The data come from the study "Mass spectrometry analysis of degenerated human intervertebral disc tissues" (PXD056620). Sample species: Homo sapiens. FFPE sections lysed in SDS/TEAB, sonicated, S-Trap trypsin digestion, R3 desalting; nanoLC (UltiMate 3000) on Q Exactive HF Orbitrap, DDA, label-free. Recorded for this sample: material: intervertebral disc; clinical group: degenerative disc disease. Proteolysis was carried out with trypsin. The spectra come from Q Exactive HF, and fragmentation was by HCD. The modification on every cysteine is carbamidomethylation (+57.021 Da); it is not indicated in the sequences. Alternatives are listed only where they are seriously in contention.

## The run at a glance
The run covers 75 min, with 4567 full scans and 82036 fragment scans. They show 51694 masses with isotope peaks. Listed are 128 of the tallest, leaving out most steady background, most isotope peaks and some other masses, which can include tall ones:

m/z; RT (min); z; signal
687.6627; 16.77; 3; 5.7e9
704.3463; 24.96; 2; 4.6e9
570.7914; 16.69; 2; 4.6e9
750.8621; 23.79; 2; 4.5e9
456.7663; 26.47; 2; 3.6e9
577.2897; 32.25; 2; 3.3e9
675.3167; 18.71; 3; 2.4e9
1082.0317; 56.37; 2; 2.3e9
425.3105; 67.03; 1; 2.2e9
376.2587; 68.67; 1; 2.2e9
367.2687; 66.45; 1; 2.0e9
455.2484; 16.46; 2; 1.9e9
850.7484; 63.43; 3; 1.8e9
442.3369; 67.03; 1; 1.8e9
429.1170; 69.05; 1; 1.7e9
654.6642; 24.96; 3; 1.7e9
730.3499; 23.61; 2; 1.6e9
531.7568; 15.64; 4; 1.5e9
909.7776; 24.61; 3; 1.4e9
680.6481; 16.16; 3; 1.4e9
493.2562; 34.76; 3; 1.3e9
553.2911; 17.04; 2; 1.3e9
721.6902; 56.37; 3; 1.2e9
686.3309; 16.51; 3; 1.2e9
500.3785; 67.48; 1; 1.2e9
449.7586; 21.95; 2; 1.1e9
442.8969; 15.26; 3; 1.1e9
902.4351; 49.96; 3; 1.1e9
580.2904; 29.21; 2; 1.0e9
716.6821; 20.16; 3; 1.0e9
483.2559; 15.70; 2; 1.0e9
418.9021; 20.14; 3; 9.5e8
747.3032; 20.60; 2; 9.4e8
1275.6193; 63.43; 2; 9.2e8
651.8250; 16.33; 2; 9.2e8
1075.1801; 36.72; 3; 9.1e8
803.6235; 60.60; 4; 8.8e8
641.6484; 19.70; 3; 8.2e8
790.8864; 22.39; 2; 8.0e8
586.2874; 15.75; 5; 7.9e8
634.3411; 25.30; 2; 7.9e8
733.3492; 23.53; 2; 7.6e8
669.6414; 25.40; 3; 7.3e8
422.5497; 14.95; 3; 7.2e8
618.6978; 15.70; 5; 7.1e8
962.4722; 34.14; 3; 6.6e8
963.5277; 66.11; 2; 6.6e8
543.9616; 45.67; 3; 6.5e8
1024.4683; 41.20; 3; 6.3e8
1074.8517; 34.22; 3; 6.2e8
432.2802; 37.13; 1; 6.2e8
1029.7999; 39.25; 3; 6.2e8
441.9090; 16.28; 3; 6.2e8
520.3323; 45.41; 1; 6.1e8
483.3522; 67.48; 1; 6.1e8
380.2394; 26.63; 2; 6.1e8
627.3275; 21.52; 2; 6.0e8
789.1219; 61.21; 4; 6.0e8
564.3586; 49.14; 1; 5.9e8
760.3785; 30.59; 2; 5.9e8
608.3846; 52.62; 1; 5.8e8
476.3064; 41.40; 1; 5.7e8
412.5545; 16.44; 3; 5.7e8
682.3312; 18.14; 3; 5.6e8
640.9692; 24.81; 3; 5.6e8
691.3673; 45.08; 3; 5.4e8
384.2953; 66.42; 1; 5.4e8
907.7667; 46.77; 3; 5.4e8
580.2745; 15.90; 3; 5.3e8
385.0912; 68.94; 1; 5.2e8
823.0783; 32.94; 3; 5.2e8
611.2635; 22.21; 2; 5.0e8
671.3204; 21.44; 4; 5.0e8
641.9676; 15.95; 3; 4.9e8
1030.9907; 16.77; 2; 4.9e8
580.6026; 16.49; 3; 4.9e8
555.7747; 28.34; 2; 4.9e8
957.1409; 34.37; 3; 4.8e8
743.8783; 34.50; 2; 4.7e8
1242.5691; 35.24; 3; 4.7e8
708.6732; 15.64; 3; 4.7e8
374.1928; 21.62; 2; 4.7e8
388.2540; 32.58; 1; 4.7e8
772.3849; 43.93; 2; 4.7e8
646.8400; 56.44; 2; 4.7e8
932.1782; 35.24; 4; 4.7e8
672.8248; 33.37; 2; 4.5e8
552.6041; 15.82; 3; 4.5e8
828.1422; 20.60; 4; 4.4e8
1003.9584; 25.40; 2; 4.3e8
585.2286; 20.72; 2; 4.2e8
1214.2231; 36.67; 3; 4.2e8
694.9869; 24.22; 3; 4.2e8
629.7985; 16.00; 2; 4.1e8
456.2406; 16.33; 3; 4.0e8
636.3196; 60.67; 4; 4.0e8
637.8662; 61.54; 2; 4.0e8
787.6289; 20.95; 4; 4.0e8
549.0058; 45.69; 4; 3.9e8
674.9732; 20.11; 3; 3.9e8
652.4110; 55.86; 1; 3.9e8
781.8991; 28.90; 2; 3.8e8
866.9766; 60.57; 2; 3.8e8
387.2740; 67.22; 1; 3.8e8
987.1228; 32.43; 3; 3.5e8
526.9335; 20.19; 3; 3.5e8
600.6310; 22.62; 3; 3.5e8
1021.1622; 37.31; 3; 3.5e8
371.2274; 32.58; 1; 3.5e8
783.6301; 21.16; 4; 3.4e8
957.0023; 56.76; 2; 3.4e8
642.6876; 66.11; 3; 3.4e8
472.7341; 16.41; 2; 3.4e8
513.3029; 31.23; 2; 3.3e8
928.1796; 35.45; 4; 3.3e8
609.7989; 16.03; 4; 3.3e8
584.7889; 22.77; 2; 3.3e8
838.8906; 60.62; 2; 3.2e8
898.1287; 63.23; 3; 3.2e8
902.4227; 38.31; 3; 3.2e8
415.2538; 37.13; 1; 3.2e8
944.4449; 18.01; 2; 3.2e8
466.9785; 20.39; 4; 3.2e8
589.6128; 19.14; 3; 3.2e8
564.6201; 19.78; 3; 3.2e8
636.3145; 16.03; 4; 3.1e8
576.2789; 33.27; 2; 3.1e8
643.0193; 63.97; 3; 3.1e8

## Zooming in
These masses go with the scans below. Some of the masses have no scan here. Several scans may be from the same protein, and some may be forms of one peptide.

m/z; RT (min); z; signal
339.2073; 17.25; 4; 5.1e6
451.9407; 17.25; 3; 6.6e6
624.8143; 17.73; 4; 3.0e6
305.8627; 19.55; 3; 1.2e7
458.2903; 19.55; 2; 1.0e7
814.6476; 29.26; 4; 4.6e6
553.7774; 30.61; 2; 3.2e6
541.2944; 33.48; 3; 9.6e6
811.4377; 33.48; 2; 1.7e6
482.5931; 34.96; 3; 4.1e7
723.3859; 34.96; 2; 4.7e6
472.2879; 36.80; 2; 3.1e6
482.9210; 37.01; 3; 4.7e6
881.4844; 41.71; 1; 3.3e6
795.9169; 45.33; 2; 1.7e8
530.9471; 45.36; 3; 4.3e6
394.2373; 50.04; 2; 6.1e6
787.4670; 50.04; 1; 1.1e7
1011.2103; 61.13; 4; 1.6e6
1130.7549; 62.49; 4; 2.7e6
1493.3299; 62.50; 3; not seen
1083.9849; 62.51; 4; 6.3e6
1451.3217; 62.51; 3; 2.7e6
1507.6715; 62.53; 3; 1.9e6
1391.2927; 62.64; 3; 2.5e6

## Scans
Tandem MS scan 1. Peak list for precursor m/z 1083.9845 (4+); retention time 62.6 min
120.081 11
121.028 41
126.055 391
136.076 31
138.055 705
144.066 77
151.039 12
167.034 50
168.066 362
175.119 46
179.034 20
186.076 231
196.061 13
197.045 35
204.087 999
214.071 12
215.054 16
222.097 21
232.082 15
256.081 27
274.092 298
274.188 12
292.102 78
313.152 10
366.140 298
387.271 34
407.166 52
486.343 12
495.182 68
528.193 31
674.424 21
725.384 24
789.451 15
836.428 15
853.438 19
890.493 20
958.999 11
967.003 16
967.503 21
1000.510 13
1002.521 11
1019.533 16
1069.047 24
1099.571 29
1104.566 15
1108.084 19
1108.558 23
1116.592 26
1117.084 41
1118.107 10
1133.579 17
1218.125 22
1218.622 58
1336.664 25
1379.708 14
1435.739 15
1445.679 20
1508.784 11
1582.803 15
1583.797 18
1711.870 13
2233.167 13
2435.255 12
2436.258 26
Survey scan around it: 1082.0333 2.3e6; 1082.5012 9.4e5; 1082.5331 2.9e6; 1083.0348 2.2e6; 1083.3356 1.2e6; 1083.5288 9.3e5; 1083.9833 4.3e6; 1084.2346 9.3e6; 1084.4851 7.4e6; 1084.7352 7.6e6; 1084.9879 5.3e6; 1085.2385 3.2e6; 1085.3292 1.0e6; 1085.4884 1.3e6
Fragment assignments:
* 175.119 = y1
* 274.188 = y2
* 387.271 = y3
* 486.343 = y4
* 674.424 = y6
* 789.451 = y7
* 890.493 = y8
* 1019.533 = y9
* 1133.579 = y10
* 1379.708 = y12
* 967.003 = y17²⁺
* 1002.521 = y18²⁺
* 725.384 = b7
* 853.438 = b8
* 1000.510 = b9
* 1099.571 = b10
* 836.428 = b8-NH3
* 138.055 = oxonium HexNAc fragment
* 144.066 = oxonium HexNAc fragment
* 168.066 = oxonium HexNAc-2H2O
* 186.076 = oxonium HexNAc-H2O
* 204.087 = oxonium HexNAc
* 274.092 = oxonium NeuAc-H2O
* 292.102 = oxonium NeuAc
* 366.140 = oxonium HexHexNAc
* 528.193 = oxonium Hex2HexNAc
* 1116.592 = Y0²⁺
* 1218.125 = Y1²⁺
* 2435.255 = Y1
* 313.152 = internal-PTN
* 120.081 = imm. F
* 967.503 = y17²⁺ M+1
* 1218.622 = Y1²⁺ M+1
* 2436.258 = Y1 M+1
Peptide call: LDAPTNLQFVNETDSTVLVR, glycosylated (about 2101 Da of glycan, composition uncertain)
P(correct): 0.90

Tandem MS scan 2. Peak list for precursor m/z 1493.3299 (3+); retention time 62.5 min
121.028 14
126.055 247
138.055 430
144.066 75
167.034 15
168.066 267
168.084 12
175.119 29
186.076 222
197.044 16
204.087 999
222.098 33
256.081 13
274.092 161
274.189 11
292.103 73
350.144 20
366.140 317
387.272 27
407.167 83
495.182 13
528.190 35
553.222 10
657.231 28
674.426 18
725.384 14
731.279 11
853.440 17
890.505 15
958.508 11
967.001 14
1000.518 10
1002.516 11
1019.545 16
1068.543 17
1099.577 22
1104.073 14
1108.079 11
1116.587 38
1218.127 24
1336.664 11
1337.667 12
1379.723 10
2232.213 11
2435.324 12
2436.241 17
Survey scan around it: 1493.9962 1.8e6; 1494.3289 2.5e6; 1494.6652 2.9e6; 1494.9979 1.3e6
Fragment assignments:
* 175.119 = y1
* 274.189 = y2
* 387.272 = y3
* 674.426 = y6
* 890.505 = y8
* 1019.545 = y9
* 1379.723 = y12
* 967.001 = y17²⁺
* 1002.516 = y18²⁺
* 725.384 = b7
* 853.440 = b8
* 1000.518 = b9
* 1099.577 = b10
* 958.508 = y17-NH3²⁺
* 138.055 = oxonium HexNAc fragment
* 144.066 = oxonium HexNAc fragment
* 168.066 = oxonium HexNAc-2H2O
* 186.076 = oxonium HexNAc-H2O
* 204.087 = oxonium HexNAc
* 274.092 = oxonium NeuAc-H2O
* 292.103 = oxonium NeuAc
* 366.140 = oxonium HexHexNAc
* 528.190 = oxonium Hex2HexNAc
* 657.231 = oxonium HexHexNAcNeuAc
* 1116.587 = Y0²⁺
* 1218.127 = Y1²⁺
Peptide call: LDAPTNLQFVN(+2245.80)ETDSTVLVR
P(correct): 0.90

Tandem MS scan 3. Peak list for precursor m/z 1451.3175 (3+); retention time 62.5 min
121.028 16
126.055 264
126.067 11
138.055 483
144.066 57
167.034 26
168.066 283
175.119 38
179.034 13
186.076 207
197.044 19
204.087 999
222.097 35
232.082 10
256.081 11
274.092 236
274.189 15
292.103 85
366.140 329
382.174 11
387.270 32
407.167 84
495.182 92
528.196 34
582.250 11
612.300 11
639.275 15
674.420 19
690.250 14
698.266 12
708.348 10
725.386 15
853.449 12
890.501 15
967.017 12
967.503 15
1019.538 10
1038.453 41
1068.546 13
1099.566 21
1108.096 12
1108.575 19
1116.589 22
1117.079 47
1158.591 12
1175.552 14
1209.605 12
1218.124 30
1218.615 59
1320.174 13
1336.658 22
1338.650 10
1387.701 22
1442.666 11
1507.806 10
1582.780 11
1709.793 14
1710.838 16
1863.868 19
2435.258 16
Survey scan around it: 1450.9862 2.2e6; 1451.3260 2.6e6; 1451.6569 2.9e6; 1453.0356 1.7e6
Fragment assignments:
* 175.119 = y1
* 274.189 = y2
* 387.270 = y3
* 674.420 = y6
* 890.501 = y8
* 1019.538 = y9
* 967.017 = y17²⁺
* 612.300 = b6
* 725.386 = b7
* 853.449 = b8
* 1099.566 = b10
* 708.348 = b7-NH3
* 138.055 = oxonium HexNAc fragment
* 144.066 = oxonium HexNAc fragment
* 168.066 = oxonium HexNAc-2H2O
* 186.076 = oxonium HexNAc-H2O
* 204.087 = oxonium HexNAc
* 366.140 = oxonium HexHexNAc
* 528.196 = oxonium Hex2HexNAc
* 1116.589 = Y0²⁺
* 1218.124 = Y1²⁺
* 2435.258 = Y1
* 1218.615 = Y1²⁺ M+1
Peptide call: LDAPTNLQFVNETDSTVLVR carrying about 2118 Da of N-glycan of unsettled composition, taking the precursor as the M+2 isotope peak
P(correct): 0.90

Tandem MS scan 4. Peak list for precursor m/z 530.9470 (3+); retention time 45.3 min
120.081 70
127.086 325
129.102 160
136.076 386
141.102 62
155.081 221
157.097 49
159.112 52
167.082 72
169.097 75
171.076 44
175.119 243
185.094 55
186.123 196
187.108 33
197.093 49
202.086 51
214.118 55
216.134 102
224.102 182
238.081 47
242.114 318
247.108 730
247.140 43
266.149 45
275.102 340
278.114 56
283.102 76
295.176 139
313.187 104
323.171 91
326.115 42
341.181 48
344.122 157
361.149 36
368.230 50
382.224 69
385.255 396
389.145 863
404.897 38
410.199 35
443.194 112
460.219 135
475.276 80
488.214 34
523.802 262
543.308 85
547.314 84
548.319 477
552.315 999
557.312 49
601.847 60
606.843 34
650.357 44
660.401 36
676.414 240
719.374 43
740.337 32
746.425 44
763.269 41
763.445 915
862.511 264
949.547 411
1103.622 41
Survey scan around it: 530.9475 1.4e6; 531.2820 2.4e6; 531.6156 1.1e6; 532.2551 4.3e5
Fragment assignments:
* 175.119 = y1
* 385.255 = y3
* 548.319 = y4
* 676.414 = y5
* 763.445 = y6
* 382.224 = y6²⁺
* 862.511 = y7
* 949.547 = y8
* 475.276 = y8²⁺
* 523.802 = y9²⁺
* 1103.622 = y10
* 552.315 = y10²⁺
* 601.847 = y11²⁺
* 275.102 = b2
* 389.145 = b3
* 488.214 = b4
* 368.230 = y3-NH3
* 266.149 = y4-NH3²⁺
* 746.425 = y6-NH3
* 543.308 = y10-H2O²⁺
* 650.357 = y12-NH3²⁺
* 247.108 = a2
* 361.149 = a3
* 460.219 = a4
* 127.086 = internal-GP-CO
* 129.102 = internal-VG-CO
* 155.081 = internal-GP
* 157.097 = internal-VG
* 159.112 = internal-SV-CO
* 169.097 = internal-SV-H2O
* 186.123 = internal-NV-CO
* 187.108 = internal-SV
* 214.118 = internal-NV
* 216.134 = internal-SK
* 224.102 = internal-GPS-H2O
* 242.114 = internal-GPS
* 278.114 = internal-YN
* 341.181 = internal-VGPS
* 136.076 = imm. Y
Peptide call: (-17.03)-QYNVGPSVSKYPLR
P(correct): 0.99

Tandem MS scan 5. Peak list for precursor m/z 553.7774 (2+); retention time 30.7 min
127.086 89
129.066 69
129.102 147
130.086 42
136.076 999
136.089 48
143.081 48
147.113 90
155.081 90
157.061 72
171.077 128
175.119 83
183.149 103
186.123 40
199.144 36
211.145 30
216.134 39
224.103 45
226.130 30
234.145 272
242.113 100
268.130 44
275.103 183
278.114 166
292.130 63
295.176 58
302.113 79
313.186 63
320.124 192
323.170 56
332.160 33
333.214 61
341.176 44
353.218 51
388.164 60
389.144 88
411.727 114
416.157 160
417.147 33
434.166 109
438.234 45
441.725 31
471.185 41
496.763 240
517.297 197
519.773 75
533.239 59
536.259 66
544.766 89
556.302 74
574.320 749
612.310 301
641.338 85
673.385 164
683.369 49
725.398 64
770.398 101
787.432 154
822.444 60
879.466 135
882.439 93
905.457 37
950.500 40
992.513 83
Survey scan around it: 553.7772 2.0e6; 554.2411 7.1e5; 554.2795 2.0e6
Fragment assignments:
* 147.113 = y1
* 234.145 = y2
* 333.214 = y3
* 517.297 = y5
* 574.320 = y6
* 673.385 = y7
* 787.432 = y8
* 950.500 = y9
* 157.061 = b1
* 320.124 = b2
* 434.166 = b3
* 533.239 = b4
* 129.102 = y1-H2O
* 130.086 = y1-NH3
* 216.134 = y2-H2O
* 556.302 = y6-H2O
* 770.398 = y8-NH3
* 302.113 = b2-H2O
* 416.157 = b3-H2O
* 129.066 = a1
* 292.130 = a2
* 544.766 = parent-H2O²⁺
* 127.086 = internal-GP-CO
* 155.081 = internal-GP
* 224.103 = internal-GPS-H2O
* 242.113 = internal-GPS
* 278.114 = internal-YN
* 136.076 = imm. Y
Peptide call: (+27.99)-QYNVGPSVSK
P(correct): 0.90

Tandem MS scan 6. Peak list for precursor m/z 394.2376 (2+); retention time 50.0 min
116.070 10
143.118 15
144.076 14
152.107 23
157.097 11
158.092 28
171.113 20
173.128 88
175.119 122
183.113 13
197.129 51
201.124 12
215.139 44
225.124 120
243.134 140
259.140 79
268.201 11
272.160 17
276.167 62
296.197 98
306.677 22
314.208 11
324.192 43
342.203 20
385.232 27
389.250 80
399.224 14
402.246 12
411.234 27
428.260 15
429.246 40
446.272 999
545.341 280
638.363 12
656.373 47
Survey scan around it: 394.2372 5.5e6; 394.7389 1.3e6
Fragment assignments:
* 175.119 = y1
* 276.167 = y2
* 389.250 = y3
* 446.272 = y4
* 545.341 = y5
* 243.134 = b2
* 342.203 = b3
* 399.224 = b4
* 158.092 = y1-NH3
* 259.140 = y2-NH3
* 428.260 = y4-H2O
* 429.246 = y4-NH3
* 225.124 = b2-H2O
* 324.192 = b3-H2O
* 215.139 = a2
* 314.208 = a3
* 385.232 = parent-H2O²⁺
* 143.118 = internal-GL-CO
* 157.097 = internal-VG
* 171.113 = internal-GL
* 173.128 = internal-TV-CO
* 183.113 = internal-TV-H2O
* 201.124 = internal-TV
* 272.160 = internal-GLT
Peptide call: (+27.99)-LTVGLTR
P(correct): 0.85
Runners-up: another sequence or form (confidence 0.15)

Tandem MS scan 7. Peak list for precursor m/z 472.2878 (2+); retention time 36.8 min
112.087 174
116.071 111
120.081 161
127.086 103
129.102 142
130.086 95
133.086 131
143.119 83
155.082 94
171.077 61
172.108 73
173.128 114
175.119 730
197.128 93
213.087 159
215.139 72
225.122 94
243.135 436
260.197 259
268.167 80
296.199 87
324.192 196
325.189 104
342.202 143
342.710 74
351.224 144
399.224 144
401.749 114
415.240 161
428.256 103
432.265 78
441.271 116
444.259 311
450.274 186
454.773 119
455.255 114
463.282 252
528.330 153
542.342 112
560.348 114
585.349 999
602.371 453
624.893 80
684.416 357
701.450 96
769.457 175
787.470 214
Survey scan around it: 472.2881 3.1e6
Against scan 6, the neutral mass is about 156.10 Da heavier. Recurring here: that scan's b2, b3, b4 and y1. Shifted by that mass: that scan's y2 to 432.265 (y3 here), y4 to 602.371 (y5 here), y5 to 701.450 (y6 here).
Fragment assignments:
* 175.119 = y1
* 432.265 = y3
* 602.371 = y5
* 701.450 = y6
* 351.224 = y6²⁺
* 401.749 = y7²⁺
* 243.135 = b2
* 342.202 = b3
* 399.224 = b4
* 769.457 = b7
* 415.240 = y3-NH3
* 528.330 = y4-NH3
* 585.349 = y5-NH3
* 684.416 = y6-NH3
* 342.710 = y6-NH3²⁺
* 225.122 = b2-H2O
* 324.192 = b3-H2O
* 215.139 = a2
* 463.282 = parent-H2O²⁺
* 112.087 = imm. R-NH3
Peptide call: (+27.99)-LTVGLTRR
P(correct): 0.90

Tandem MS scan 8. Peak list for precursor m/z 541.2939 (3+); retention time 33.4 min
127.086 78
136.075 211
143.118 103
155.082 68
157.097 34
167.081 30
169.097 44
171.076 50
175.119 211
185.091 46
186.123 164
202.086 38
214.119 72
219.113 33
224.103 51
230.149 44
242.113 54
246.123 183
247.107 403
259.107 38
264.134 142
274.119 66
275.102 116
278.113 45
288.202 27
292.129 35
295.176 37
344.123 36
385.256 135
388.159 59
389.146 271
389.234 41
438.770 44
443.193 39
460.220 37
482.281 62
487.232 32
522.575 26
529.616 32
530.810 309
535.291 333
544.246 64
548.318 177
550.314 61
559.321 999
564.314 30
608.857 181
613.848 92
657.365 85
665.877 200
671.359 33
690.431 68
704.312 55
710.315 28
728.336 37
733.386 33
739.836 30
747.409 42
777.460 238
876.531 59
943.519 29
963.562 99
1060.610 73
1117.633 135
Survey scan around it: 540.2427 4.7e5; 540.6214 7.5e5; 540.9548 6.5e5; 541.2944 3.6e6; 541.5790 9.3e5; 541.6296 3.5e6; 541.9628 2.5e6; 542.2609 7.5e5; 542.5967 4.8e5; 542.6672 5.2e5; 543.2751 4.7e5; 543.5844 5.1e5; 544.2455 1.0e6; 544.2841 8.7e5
Relative to scan 4, this peptide measures about 31.04 Da heavier. The peaks in common include that scan's y1, y3 and y4.
Fragment assignments:
* 175.119 = y1
* 288.202 = y2
* 385.256 = y3
* 548.318 = y4
* 690.431 = y5
* 777.460 = y6
* 389.234 = y6²⁺
* 876.531 = y7
* 438.770 = y7²⁺
* 963.562 = y8
* 482.281 = y8²⁺
* 1060.610 = y9
* 530.810 = y9²⁺
* 1117.633 = y10
* 559.321 = y10²⁺
* 608.857 = y11²⁺
* 665.877 = y12²⁺
* 747.409 = y13²⁺
* 292.129 = b2
* 550.314 = y10-H2O²⁺
* 657.365 = y12-NH3²⁺
* 274.119 = b2-H2O
* 275.102 = b2-NH3
* 388.159 = b3-H2O
* 389.146 = b3-NH3
* 487.232 = b4-H2O
* 544.246 = b5-H2O
* 728.336 = b7-H2O
* 264.134 = a2
* 535.291 = parent-H2O³⁺
* 127.086 = internal-GP-CO
* 155.082 = internal-GP
* 157.097 = internal-VG
* 167.081 = internal-PS-H2O
* 185.091 = internal-PS
* 186.123 = internal-NV-CO
* 214.119 = internal-NV
* 224.103 = internal-GPS-H2O
* 230.149 = internal-SK(+14.02)
* 242.113 = internal-GPS
* 278.113 = internal-YN
* 136.075 = imm. Y
Peptide call: QYNVGPSVSK(+14.02)YPLR
P(correct): 0.90

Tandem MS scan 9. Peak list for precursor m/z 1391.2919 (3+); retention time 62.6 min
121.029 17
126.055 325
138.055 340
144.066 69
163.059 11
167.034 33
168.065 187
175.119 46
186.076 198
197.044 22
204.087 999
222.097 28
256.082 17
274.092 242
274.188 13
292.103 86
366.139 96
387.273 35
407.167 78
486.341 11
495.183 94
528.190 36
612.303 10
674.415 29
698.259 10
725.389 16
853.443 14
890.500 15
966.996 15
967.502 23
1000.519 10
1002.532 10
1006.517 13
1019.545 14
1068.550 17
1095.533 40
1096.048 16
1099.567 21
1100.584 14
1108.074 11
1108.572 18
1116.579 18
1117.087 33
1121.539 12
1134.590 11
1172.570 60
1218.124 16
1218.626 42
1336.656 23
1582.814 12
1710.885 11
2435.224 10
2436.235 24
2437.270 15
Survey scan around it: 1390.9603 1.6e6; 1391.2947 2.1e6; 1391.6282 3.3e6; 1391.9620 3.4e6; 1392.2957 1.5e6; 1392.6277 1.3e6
Fragment assignments:
* 175.119 = y1
* 274.188 = y2
* 387.273 = y3
* 486.341 = y4
* 674.415 = y6
* 890.500 = y8
* 1019.545 = y9
* 966.996 = y17²⁺
* 1002.532 = y18²⁺
* 612.303 = b6
* 725.389 = b7
* 853.443 = b8
* 1000.519 = b9
* 1099.567 = b10
* 138.055 = oxonium HexNAc fragment
* 144.066 = oxonium HexNAc fragment
* 168.065 = oxonium HexNAc-2H2O
* 186.076 = oxonium HexNAc-H2O
* 204.087 = oxonium HexNAc
* 366.139 = oxonium HexHexNAc
* 528.190 = oxonium Hex2HexNAc
* 1116.579 = Y0²⁺
* 1218.124 = Y1²⁺
* 2435.224 = Y1
* 967.502 = y17²⁺ M+1
* 1117.087 = Y0²⁺ M+1
* 1218.626 = Y1²⁺ M+1
* 2436.235 = Y1 M+1
Peptide call: LDAPTNLQFVNETDSTVLVR plus an N-glycan near 1940 Da; its composition is open
P(correct): 0.90

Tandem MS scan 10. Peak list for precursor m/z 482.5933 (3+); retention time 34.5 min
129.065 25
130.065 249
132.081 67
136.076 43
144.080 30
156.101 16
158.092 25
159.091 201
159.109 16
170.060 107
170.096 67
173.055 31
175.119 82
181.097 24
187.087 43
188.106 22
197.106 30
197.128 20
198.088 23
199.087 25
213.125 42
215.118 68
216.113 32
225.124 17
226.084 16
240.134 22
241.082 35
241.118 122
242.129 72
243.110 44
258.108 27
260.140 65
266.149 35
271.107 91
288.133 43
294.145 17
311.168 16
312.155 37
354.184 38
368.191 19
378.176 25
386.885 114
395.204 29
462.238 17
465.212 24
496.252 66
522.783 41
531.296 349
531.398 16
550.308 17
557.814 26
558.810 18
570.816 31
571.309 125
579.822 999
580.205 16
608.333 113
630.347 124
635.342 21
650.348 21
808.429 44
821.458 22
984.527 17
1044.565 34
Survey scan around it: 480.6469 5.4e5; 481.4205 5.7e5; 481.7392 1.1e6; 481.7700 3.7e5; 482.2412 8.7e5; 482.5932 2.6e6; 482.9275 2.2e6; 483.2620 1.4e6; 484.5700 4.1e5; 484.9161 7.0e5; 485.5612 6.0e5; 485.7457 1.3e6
Fragment assignments:
* 175.119 = y1
* 395.204 = y3
* 496.252 = y4
* 808.429 = y7
* 531.296 = y9²⁺
* 579.822 = y10²⁺
* 386.885 = y10³⁺
* 630.347 = y11²⁺
* 288.133 = b2
* 158.092 = y1-NH3
* 378.176 = y3-NH3
* 1044.565 = y9-NH3
* 522.783 = y9-NH3²⁺
* 570.816 = y10-H2O²⁺
* 571.309 = y10-NH3²⁺
* 260.140 = a2
* 550.308 = internal-PPRAQ
* 136.076 = imm. Y
* 159.091 = imm. W
Peptide call: WTPPRAQITGYR
P(correct): 0.99

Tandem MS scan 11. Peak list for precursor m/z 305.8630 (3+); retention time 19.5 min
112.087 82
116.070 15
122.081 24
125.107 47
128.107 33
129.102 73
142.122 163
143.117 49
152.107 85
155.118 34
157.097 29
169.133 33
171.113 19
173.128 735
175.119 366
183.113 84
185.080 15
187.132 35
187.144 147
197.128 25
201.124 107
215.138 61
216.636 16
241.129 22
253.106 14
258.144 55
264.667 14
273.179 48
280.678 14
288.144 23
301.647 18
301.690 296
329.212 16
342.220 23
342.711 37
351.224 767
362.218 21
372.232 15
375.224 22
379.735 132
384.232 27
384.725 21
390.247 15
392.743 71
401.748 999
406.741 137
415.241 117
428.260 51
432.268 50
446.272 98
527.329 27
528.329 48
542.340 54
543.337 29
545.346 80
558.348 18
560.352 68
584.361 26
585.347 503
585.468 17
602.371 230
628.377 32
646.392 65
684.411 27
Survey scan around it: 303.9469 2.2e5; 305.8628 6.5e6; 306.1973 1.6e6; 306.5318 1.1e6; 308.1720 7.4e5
Relative to scan 7, the neutral mass is about 27.99 Da lighter. Recurring here: scan 7's y1, y3, y5, y6²⁺ and y7²⁺. Shifted by that mass: that scan's b2 to 215.138.
Fragment assignments:
* 175.119 = y1
* 432.268 = y3
* 216.636 = y3²⁺
* 545.346 = y4
* 273.179 = y4²⁺
* 602.371 = y5
* 301.690 = y5²⁺
* 351.224 = y6²⁺
* 401.748 = y7²⁺
* 215.138 = b2
* 415.241 = y3-NH3
* 528.329 = y4-NH3
* 264.667 = y4-NH3²⁺
* 584.361 = y5-H2O
* 585.347 = y5-NH3
* 684.411 = y6-NH3
* 342.220 = y6-H2O²⁺
* 342.711 = y6-NH3²⁺
* 392.743 = y7-H2O²⁺
* 197.128 = b2-H2O
* 187.144 = a2
* 129.102 = internal-VG-CO
* 143.117 = internal-GL-CO
* 157.097 = internal-VG
* 171.113 = internal-GL
* 173.128 = internal-TV-CO
* 183.113 = internal-TV-H2O
* 201.124 = internal-TV
* 258.144 = internal-TVG
* 428.260 = internal-GLTR
* 112.087 = imm. R-NH3
Peptide call: LTVGLTRR
P(correct): 0.99

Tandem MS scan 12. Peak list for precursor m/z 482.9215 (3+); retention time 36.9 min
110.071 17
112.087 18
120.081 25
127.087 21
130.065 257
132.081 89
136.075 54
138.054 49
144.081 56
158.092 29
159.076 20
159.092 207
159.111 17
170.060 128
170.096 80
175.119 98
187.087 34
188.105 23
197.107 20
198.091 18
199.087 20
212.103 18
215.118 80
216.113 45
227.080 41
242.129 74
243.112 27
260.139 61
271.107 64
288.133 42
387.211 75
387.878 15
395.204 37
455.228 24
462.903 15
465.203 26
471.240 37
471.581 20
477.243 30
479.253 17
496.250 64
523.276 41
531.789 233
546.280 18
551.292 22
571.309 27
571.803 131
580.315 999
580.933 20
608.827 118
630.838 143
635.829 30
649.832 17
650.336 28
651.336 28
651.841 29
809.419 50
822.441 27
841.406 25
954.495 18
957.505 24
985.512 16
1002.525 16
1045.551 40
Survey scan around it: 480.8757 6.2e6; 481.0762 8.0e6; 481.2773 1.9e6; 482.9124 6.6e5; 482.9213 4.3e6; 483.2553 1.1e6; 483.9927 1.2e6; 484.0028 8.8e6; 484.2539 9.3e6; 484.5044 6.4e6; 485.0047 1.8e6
Relative to scan 10, this peptide measures about 0.98 Da heavier. The peaks in common include scan 10's b2, y1, y3 and y4. Moved by the same mass, divided by the ion's charge: that scan's y7 to 809.419, y9²⁺ to 531.789, y10²⁺ to 580.315, y10³⁺ to 387.211, y11²⁺ to 630.838.
Fragment assignments:
* 175.119 = y1
* 395.204 = y3
* 496.250 = y4
* 809.419 = y7
* 531.789 = y9²⁺
* 580.315 = y10²⁺
* 387.211 = y10³⁺
* 630.838 = y11²⁺
* 288.133 = b2
* 158.092 = y1-NH3
* 1045.551 = y9-NH3
* 523.276 = y9-NH3²⁺
* 571.309 = y10-H2O²⁺
* 571.803 = y10-NH3²⁺
* 546.280 = b10-H2O²⁺
* 260.139 = a2
* 477.243 = parent-NH3³⁺
* 159.076 = internal-TG
* 551.292 = internal-PPRAQ(+0.98)
* 112.087 = imm. R-NH3
* 136.075 = imm. Y
* 159.092 = imm. W
Peptide call: WTPPRAQ(+0.98)ITGYR
P(correct): 0.95

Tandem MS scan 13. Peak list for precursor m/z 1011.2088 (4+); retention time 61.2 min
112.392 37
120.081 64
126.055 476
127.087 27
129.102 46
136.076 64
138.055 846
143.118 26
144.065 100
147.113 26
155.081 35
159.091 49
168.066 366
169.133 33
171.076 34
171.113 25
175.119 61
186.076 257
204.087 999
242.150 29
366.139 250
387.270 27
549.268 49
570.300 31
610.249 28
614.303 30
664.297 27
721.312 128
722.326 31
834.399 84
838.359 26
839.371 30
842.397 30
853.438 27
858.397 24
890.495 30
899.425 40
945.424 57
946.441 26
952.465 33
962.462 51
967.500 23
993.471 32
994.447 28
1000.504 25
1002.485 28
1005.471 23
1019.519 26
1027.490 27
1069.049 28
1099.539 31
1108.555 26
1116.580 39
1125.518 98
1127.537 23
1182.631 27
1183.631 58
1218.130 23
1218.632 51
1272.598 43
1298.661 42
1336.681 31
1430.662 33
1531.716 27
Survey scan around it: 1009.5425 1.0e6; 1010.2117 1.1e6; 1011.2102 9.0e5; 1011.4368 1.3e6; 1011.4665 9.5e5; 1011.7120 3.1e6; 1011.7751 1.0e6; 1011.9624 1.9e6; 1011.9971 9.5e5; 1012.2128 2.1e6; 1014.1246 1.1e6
Fragment assignments:
* 175.119 = y1
* 387.270 = y3
* 890.495 = y8
* 1019.519 = y9
* 853.438 = b8
* 1000.504 = b9
* 138.055 = oxonium HexNAc fragment
* 144.065 = oxonium HexNAc fragment
* 168.066 = oxonium HexNAc-2H2O
* 186.076 = oxonium HexNAc-H2O
* 204.087 = oxonium HexNAc
* 366.139 = oxonium HexHexNAc
* 1116.580 = Y0²⁺
* 1218.130 = Y1²⁺
* 242.150 = internal-LQ
* 120.081 = imm. F
* 1218.632 = Y1²⁺ M+1
Peptide call: LDAPTNLQFVNETDSTVLVR plus an N-glycan near 1810 Da; its composition is open
P(correct): 0.90

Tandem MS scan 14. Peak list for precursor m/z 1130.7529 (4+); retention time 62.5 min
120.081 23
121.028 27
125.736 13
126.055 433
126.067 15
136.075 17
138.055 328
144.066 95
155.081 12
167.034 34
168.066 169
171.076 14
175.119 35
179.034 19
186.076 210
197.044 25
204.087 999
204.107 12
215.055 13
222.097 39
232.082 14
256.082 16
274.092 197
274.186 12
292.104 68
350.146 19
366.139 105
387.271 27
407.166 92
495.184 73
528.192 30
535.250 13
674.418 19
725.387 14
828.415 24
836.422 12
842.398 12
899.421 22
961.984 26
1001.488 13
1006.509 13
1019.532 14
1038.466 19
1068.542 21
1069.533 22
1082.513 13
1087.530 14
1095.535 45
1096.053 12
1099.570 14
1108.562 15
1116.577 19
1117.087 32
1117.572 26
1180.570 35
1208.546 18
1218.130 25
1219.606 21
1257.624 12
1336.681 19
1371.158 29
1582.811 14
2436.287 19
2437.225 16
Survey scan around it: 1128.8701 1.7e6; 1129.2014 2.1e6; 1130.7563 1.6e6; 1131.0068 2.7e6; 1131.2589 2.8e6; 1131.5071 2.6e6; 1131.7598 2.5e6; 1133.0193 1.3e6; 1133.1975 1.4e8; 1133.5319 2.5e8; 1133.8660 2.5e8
Fragment assignments:
* 175.119 = y1
* 274.186 = y2
* 387.271 = y3
* 674.418 = y6
* 1019.532 = y9
* 725.387 = b7
* 1099.570 = b10
* 836.422 = b8-NH3
* 138.055 = oxonium HexNAc fragment
* 144.066 = oxonium HexNAc fragment
* 168.066 = oxonium HexNAc-2H2O
* 186.076 = oxonium HexNAc-H2O
* 204.087 = oxonium HexNAc
* 274.092 = oxonium NeuAc-H2O
* 292.104 = oxonium NeuAc
* 366.139 = oxonium HexHexNAc
* 528.192 = oxonium Hex2HexNAc
* 1116.577 = Y0²⁺
* 1218.130 = Y1²⁺
* 120.081 = imm. F
* 1117.087 = Y0²⁺ M+1
Peptide call: LDAPTNLQFVNETDSTVLVR carrying about 2288 Da of N-glycan of unsettled composition
P(correct): 0.90

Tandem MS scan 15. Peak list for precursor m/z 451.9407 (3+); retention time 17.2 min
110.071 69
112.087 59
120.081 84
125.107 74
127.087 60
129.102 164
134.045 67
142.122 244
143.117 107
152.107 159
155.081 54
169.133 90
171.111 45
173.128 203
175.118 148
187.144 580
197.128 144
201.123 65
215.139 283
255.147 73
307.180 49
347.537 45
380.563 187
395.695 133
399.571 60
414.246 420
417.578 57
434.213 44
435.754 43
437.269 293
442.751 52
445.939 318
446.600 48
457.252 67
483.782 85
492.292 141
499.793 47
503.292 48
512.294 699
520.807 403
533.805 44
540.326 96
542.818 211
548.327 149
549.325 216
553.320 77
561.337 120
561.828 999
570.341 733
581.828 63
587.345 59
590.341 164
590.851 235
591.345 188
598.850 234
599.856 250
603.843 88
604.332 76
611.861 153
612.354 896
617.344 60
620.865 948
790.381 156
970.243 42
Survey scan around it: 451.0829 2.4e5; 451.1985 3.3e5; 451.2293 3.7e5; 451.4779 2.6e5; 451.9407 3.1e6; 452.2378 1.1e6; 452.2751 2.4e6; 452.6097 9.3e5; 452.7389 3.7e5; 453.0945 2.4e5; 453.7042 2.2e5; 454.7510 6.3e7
Relative to scan 11, this peptide measures about 438.23 Da heavier. Shared peaks include that scan's b2 and y1. Moved by the same mass, divided by the ion's charge: scan 11's y3²⁺ to 435.754 (y7²⁺ here), y4²⁺ to 492.292 (y8²⁺ here), y5²⁺ to 520.807 (y9²⁺ here), y6²⁺ to 570.341 (y10²⁺ here), y7²⁺ to 620.865 (y11²⁺ here).
Fragment assignments:
* 175.118 = y1
* 457.252 = y4
* 307.180 = y5²⁺
* 435.754 = y7²⁺
* 492.292 = y8²⁺
* 520.807 = y9²⁺
* 570.341 = y10²⁺
* 380.563 = y10³⁺
* 620.865 = y11²⁺
* 414.246 = y11³⁺
* 215.139 = b2
* 255.147 = y2-NH3
* 483.782 = y8-NH3²⁺
* 512.294 = y9-NH3²⁺
* 561.337 = y10-H2O²⁺
* 561.828 = y10-NH3²⁺
* 611.861 = y11-H2O²⁺
* 612.354 = y11-NH3²⁺
* 197.128 = b2-H2O
* 187.144 = a2
* 445.939 = parent-H2O³⁺
* 173.128 = internal-TV-CO
* 201.123 = internal-TV
* 112.087 = imm. R-NH3
Peptide call: LTVGLTRRGQPR
P(correct): 0.99

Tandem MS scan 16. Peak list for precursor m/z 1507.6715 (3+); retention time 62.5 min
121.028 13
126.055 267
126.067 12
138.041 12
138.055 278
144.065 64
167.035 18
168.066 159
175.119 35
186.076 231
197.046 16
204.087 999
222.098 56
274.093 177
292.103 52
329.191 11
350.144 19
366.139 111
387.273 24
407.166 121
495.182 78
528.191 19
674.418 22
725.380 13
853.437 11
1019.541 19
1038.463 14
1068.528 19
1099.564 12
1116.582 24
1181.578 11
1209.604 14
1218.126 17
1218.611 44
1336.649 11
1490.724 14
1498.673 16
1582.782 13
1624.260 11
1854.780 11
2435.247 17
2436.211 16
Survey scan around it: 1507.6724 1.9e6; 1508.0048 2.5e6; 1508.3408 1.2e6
Fragment assignments:
* 175.119 = y1
* 387.273 = y3
* 674.418 = y6
* 1019.541 = y9
* 725.380 = b7
* 853.437 = b8
* 1099.564 = b10
* 1490.724 = y13-NH3
* 138.055 = oxonium HexNAc fragment
* 144.065 = oxonium HexNAc fragment
* 168.066 = oxonium HexNAc-2H2O
* 186.076 = oxonium HexNAc-H2O
* 204.087 = oxonium HexNAc
* 274.093 = oxonium NeuAc-H2O
* 292.103 = oxonium NeuAc
* 366.139 = oxonium HexHexNAc
* 528.191 = oxonium Hex2HexNAc
* 1116.582 = Y0²⁺
* 1218.126 = Y1²⁺
* 2435.247 = Y1
Peptide call: LDAPTNLQFVNETDSTVLVR plus an N-glycan near 2288 Da; its composition is open, taking the precursor as the M+1 isotope peak
P(correct): 0.90

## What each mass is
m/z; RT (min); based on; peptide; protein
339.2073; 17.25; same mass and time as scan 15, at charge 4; LTVGLTRRGQPR; FN1
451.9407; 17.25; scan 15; LTVGLTRRGQPR; FN1
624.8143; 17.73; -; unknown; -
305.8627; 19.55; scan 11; LTVGLTRR; FN1
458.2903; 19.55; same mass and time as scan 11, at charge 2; LTVGLTRR; FN1
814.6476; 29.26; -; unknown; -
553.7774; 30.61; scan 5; (+27.99)-QYNVGPSVSK; FN1
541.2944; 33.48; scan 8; QYNVGPSVSK(+14.02)YPLR; FN1
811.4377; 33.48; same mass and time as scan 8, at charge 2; QYNVGPSVSK(+14.02)YPLR; FN1
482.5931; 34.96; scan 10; WTPPRAQITGYR; FN1
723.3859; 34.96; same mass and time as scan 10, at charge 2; WTPPRAQITGYR; FN1
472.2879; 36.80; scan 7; (+27.99)-LTVGLTRR; FN1
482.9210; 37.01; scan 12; WTPPRAQ(+0.98)ITGYR; FN1
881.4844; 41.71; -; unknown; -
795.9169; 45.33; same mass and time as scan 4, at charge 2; (-17.03)-QYNVGPSVSKYPLR; FN1
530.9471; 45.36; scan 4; (-17.03)-QYNVGPSVSKYPLR; FN1
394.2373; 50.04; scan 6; (+27.99)-LTVGLTR; FN1
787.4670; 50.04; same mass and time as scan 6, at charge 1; (+27.99)-LTVGLTR; FN1
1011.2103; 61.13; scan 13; LDAPTNLQFVNETDSTVLVR, glycosylated (about 1810 Da of glycan, composition uncertain); FN1
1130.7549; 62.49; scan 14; LDAPTNLQFVNETDSTVLVR with an N-glycan of about 2288 Da, composition not settled; FN1
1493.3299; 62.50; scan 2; LDAPTNLQFVN(+2245.80)ETDSTVLVR; FN1
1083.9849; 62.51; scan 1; LDAPTNLQFVNETDSTVLVR plus an N-glycan near 2101 Da; its composition is open; FN1
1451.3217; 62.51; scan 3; LDAPTNLQFVNETDSTVLVR plus an N-glycan near 2118 Da; its composition is open, taking the precursor as the M+2 isotope peak; FN1
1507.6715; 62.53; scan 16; LDAPTNLQFVNETDSTVLVR carrying about 2288 Da of N-glycan of unsettled composition, taking the precursor as the M+1 isotope peak; FN1
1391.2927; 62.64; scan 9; LDAPTNLQFVNETDSTVLVR plus an N-glycan near 1940 Da; its composition is open; FN1

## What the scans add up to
- Scans 1, 2, 3, 4, 5, 6, 7, 8, 9, 10, 11, 12, 13, 14, 15 and 16: 7 peptides of Fibronectin (FN1, P02751). These scans cover residues 997-1054 of its 2477 residues.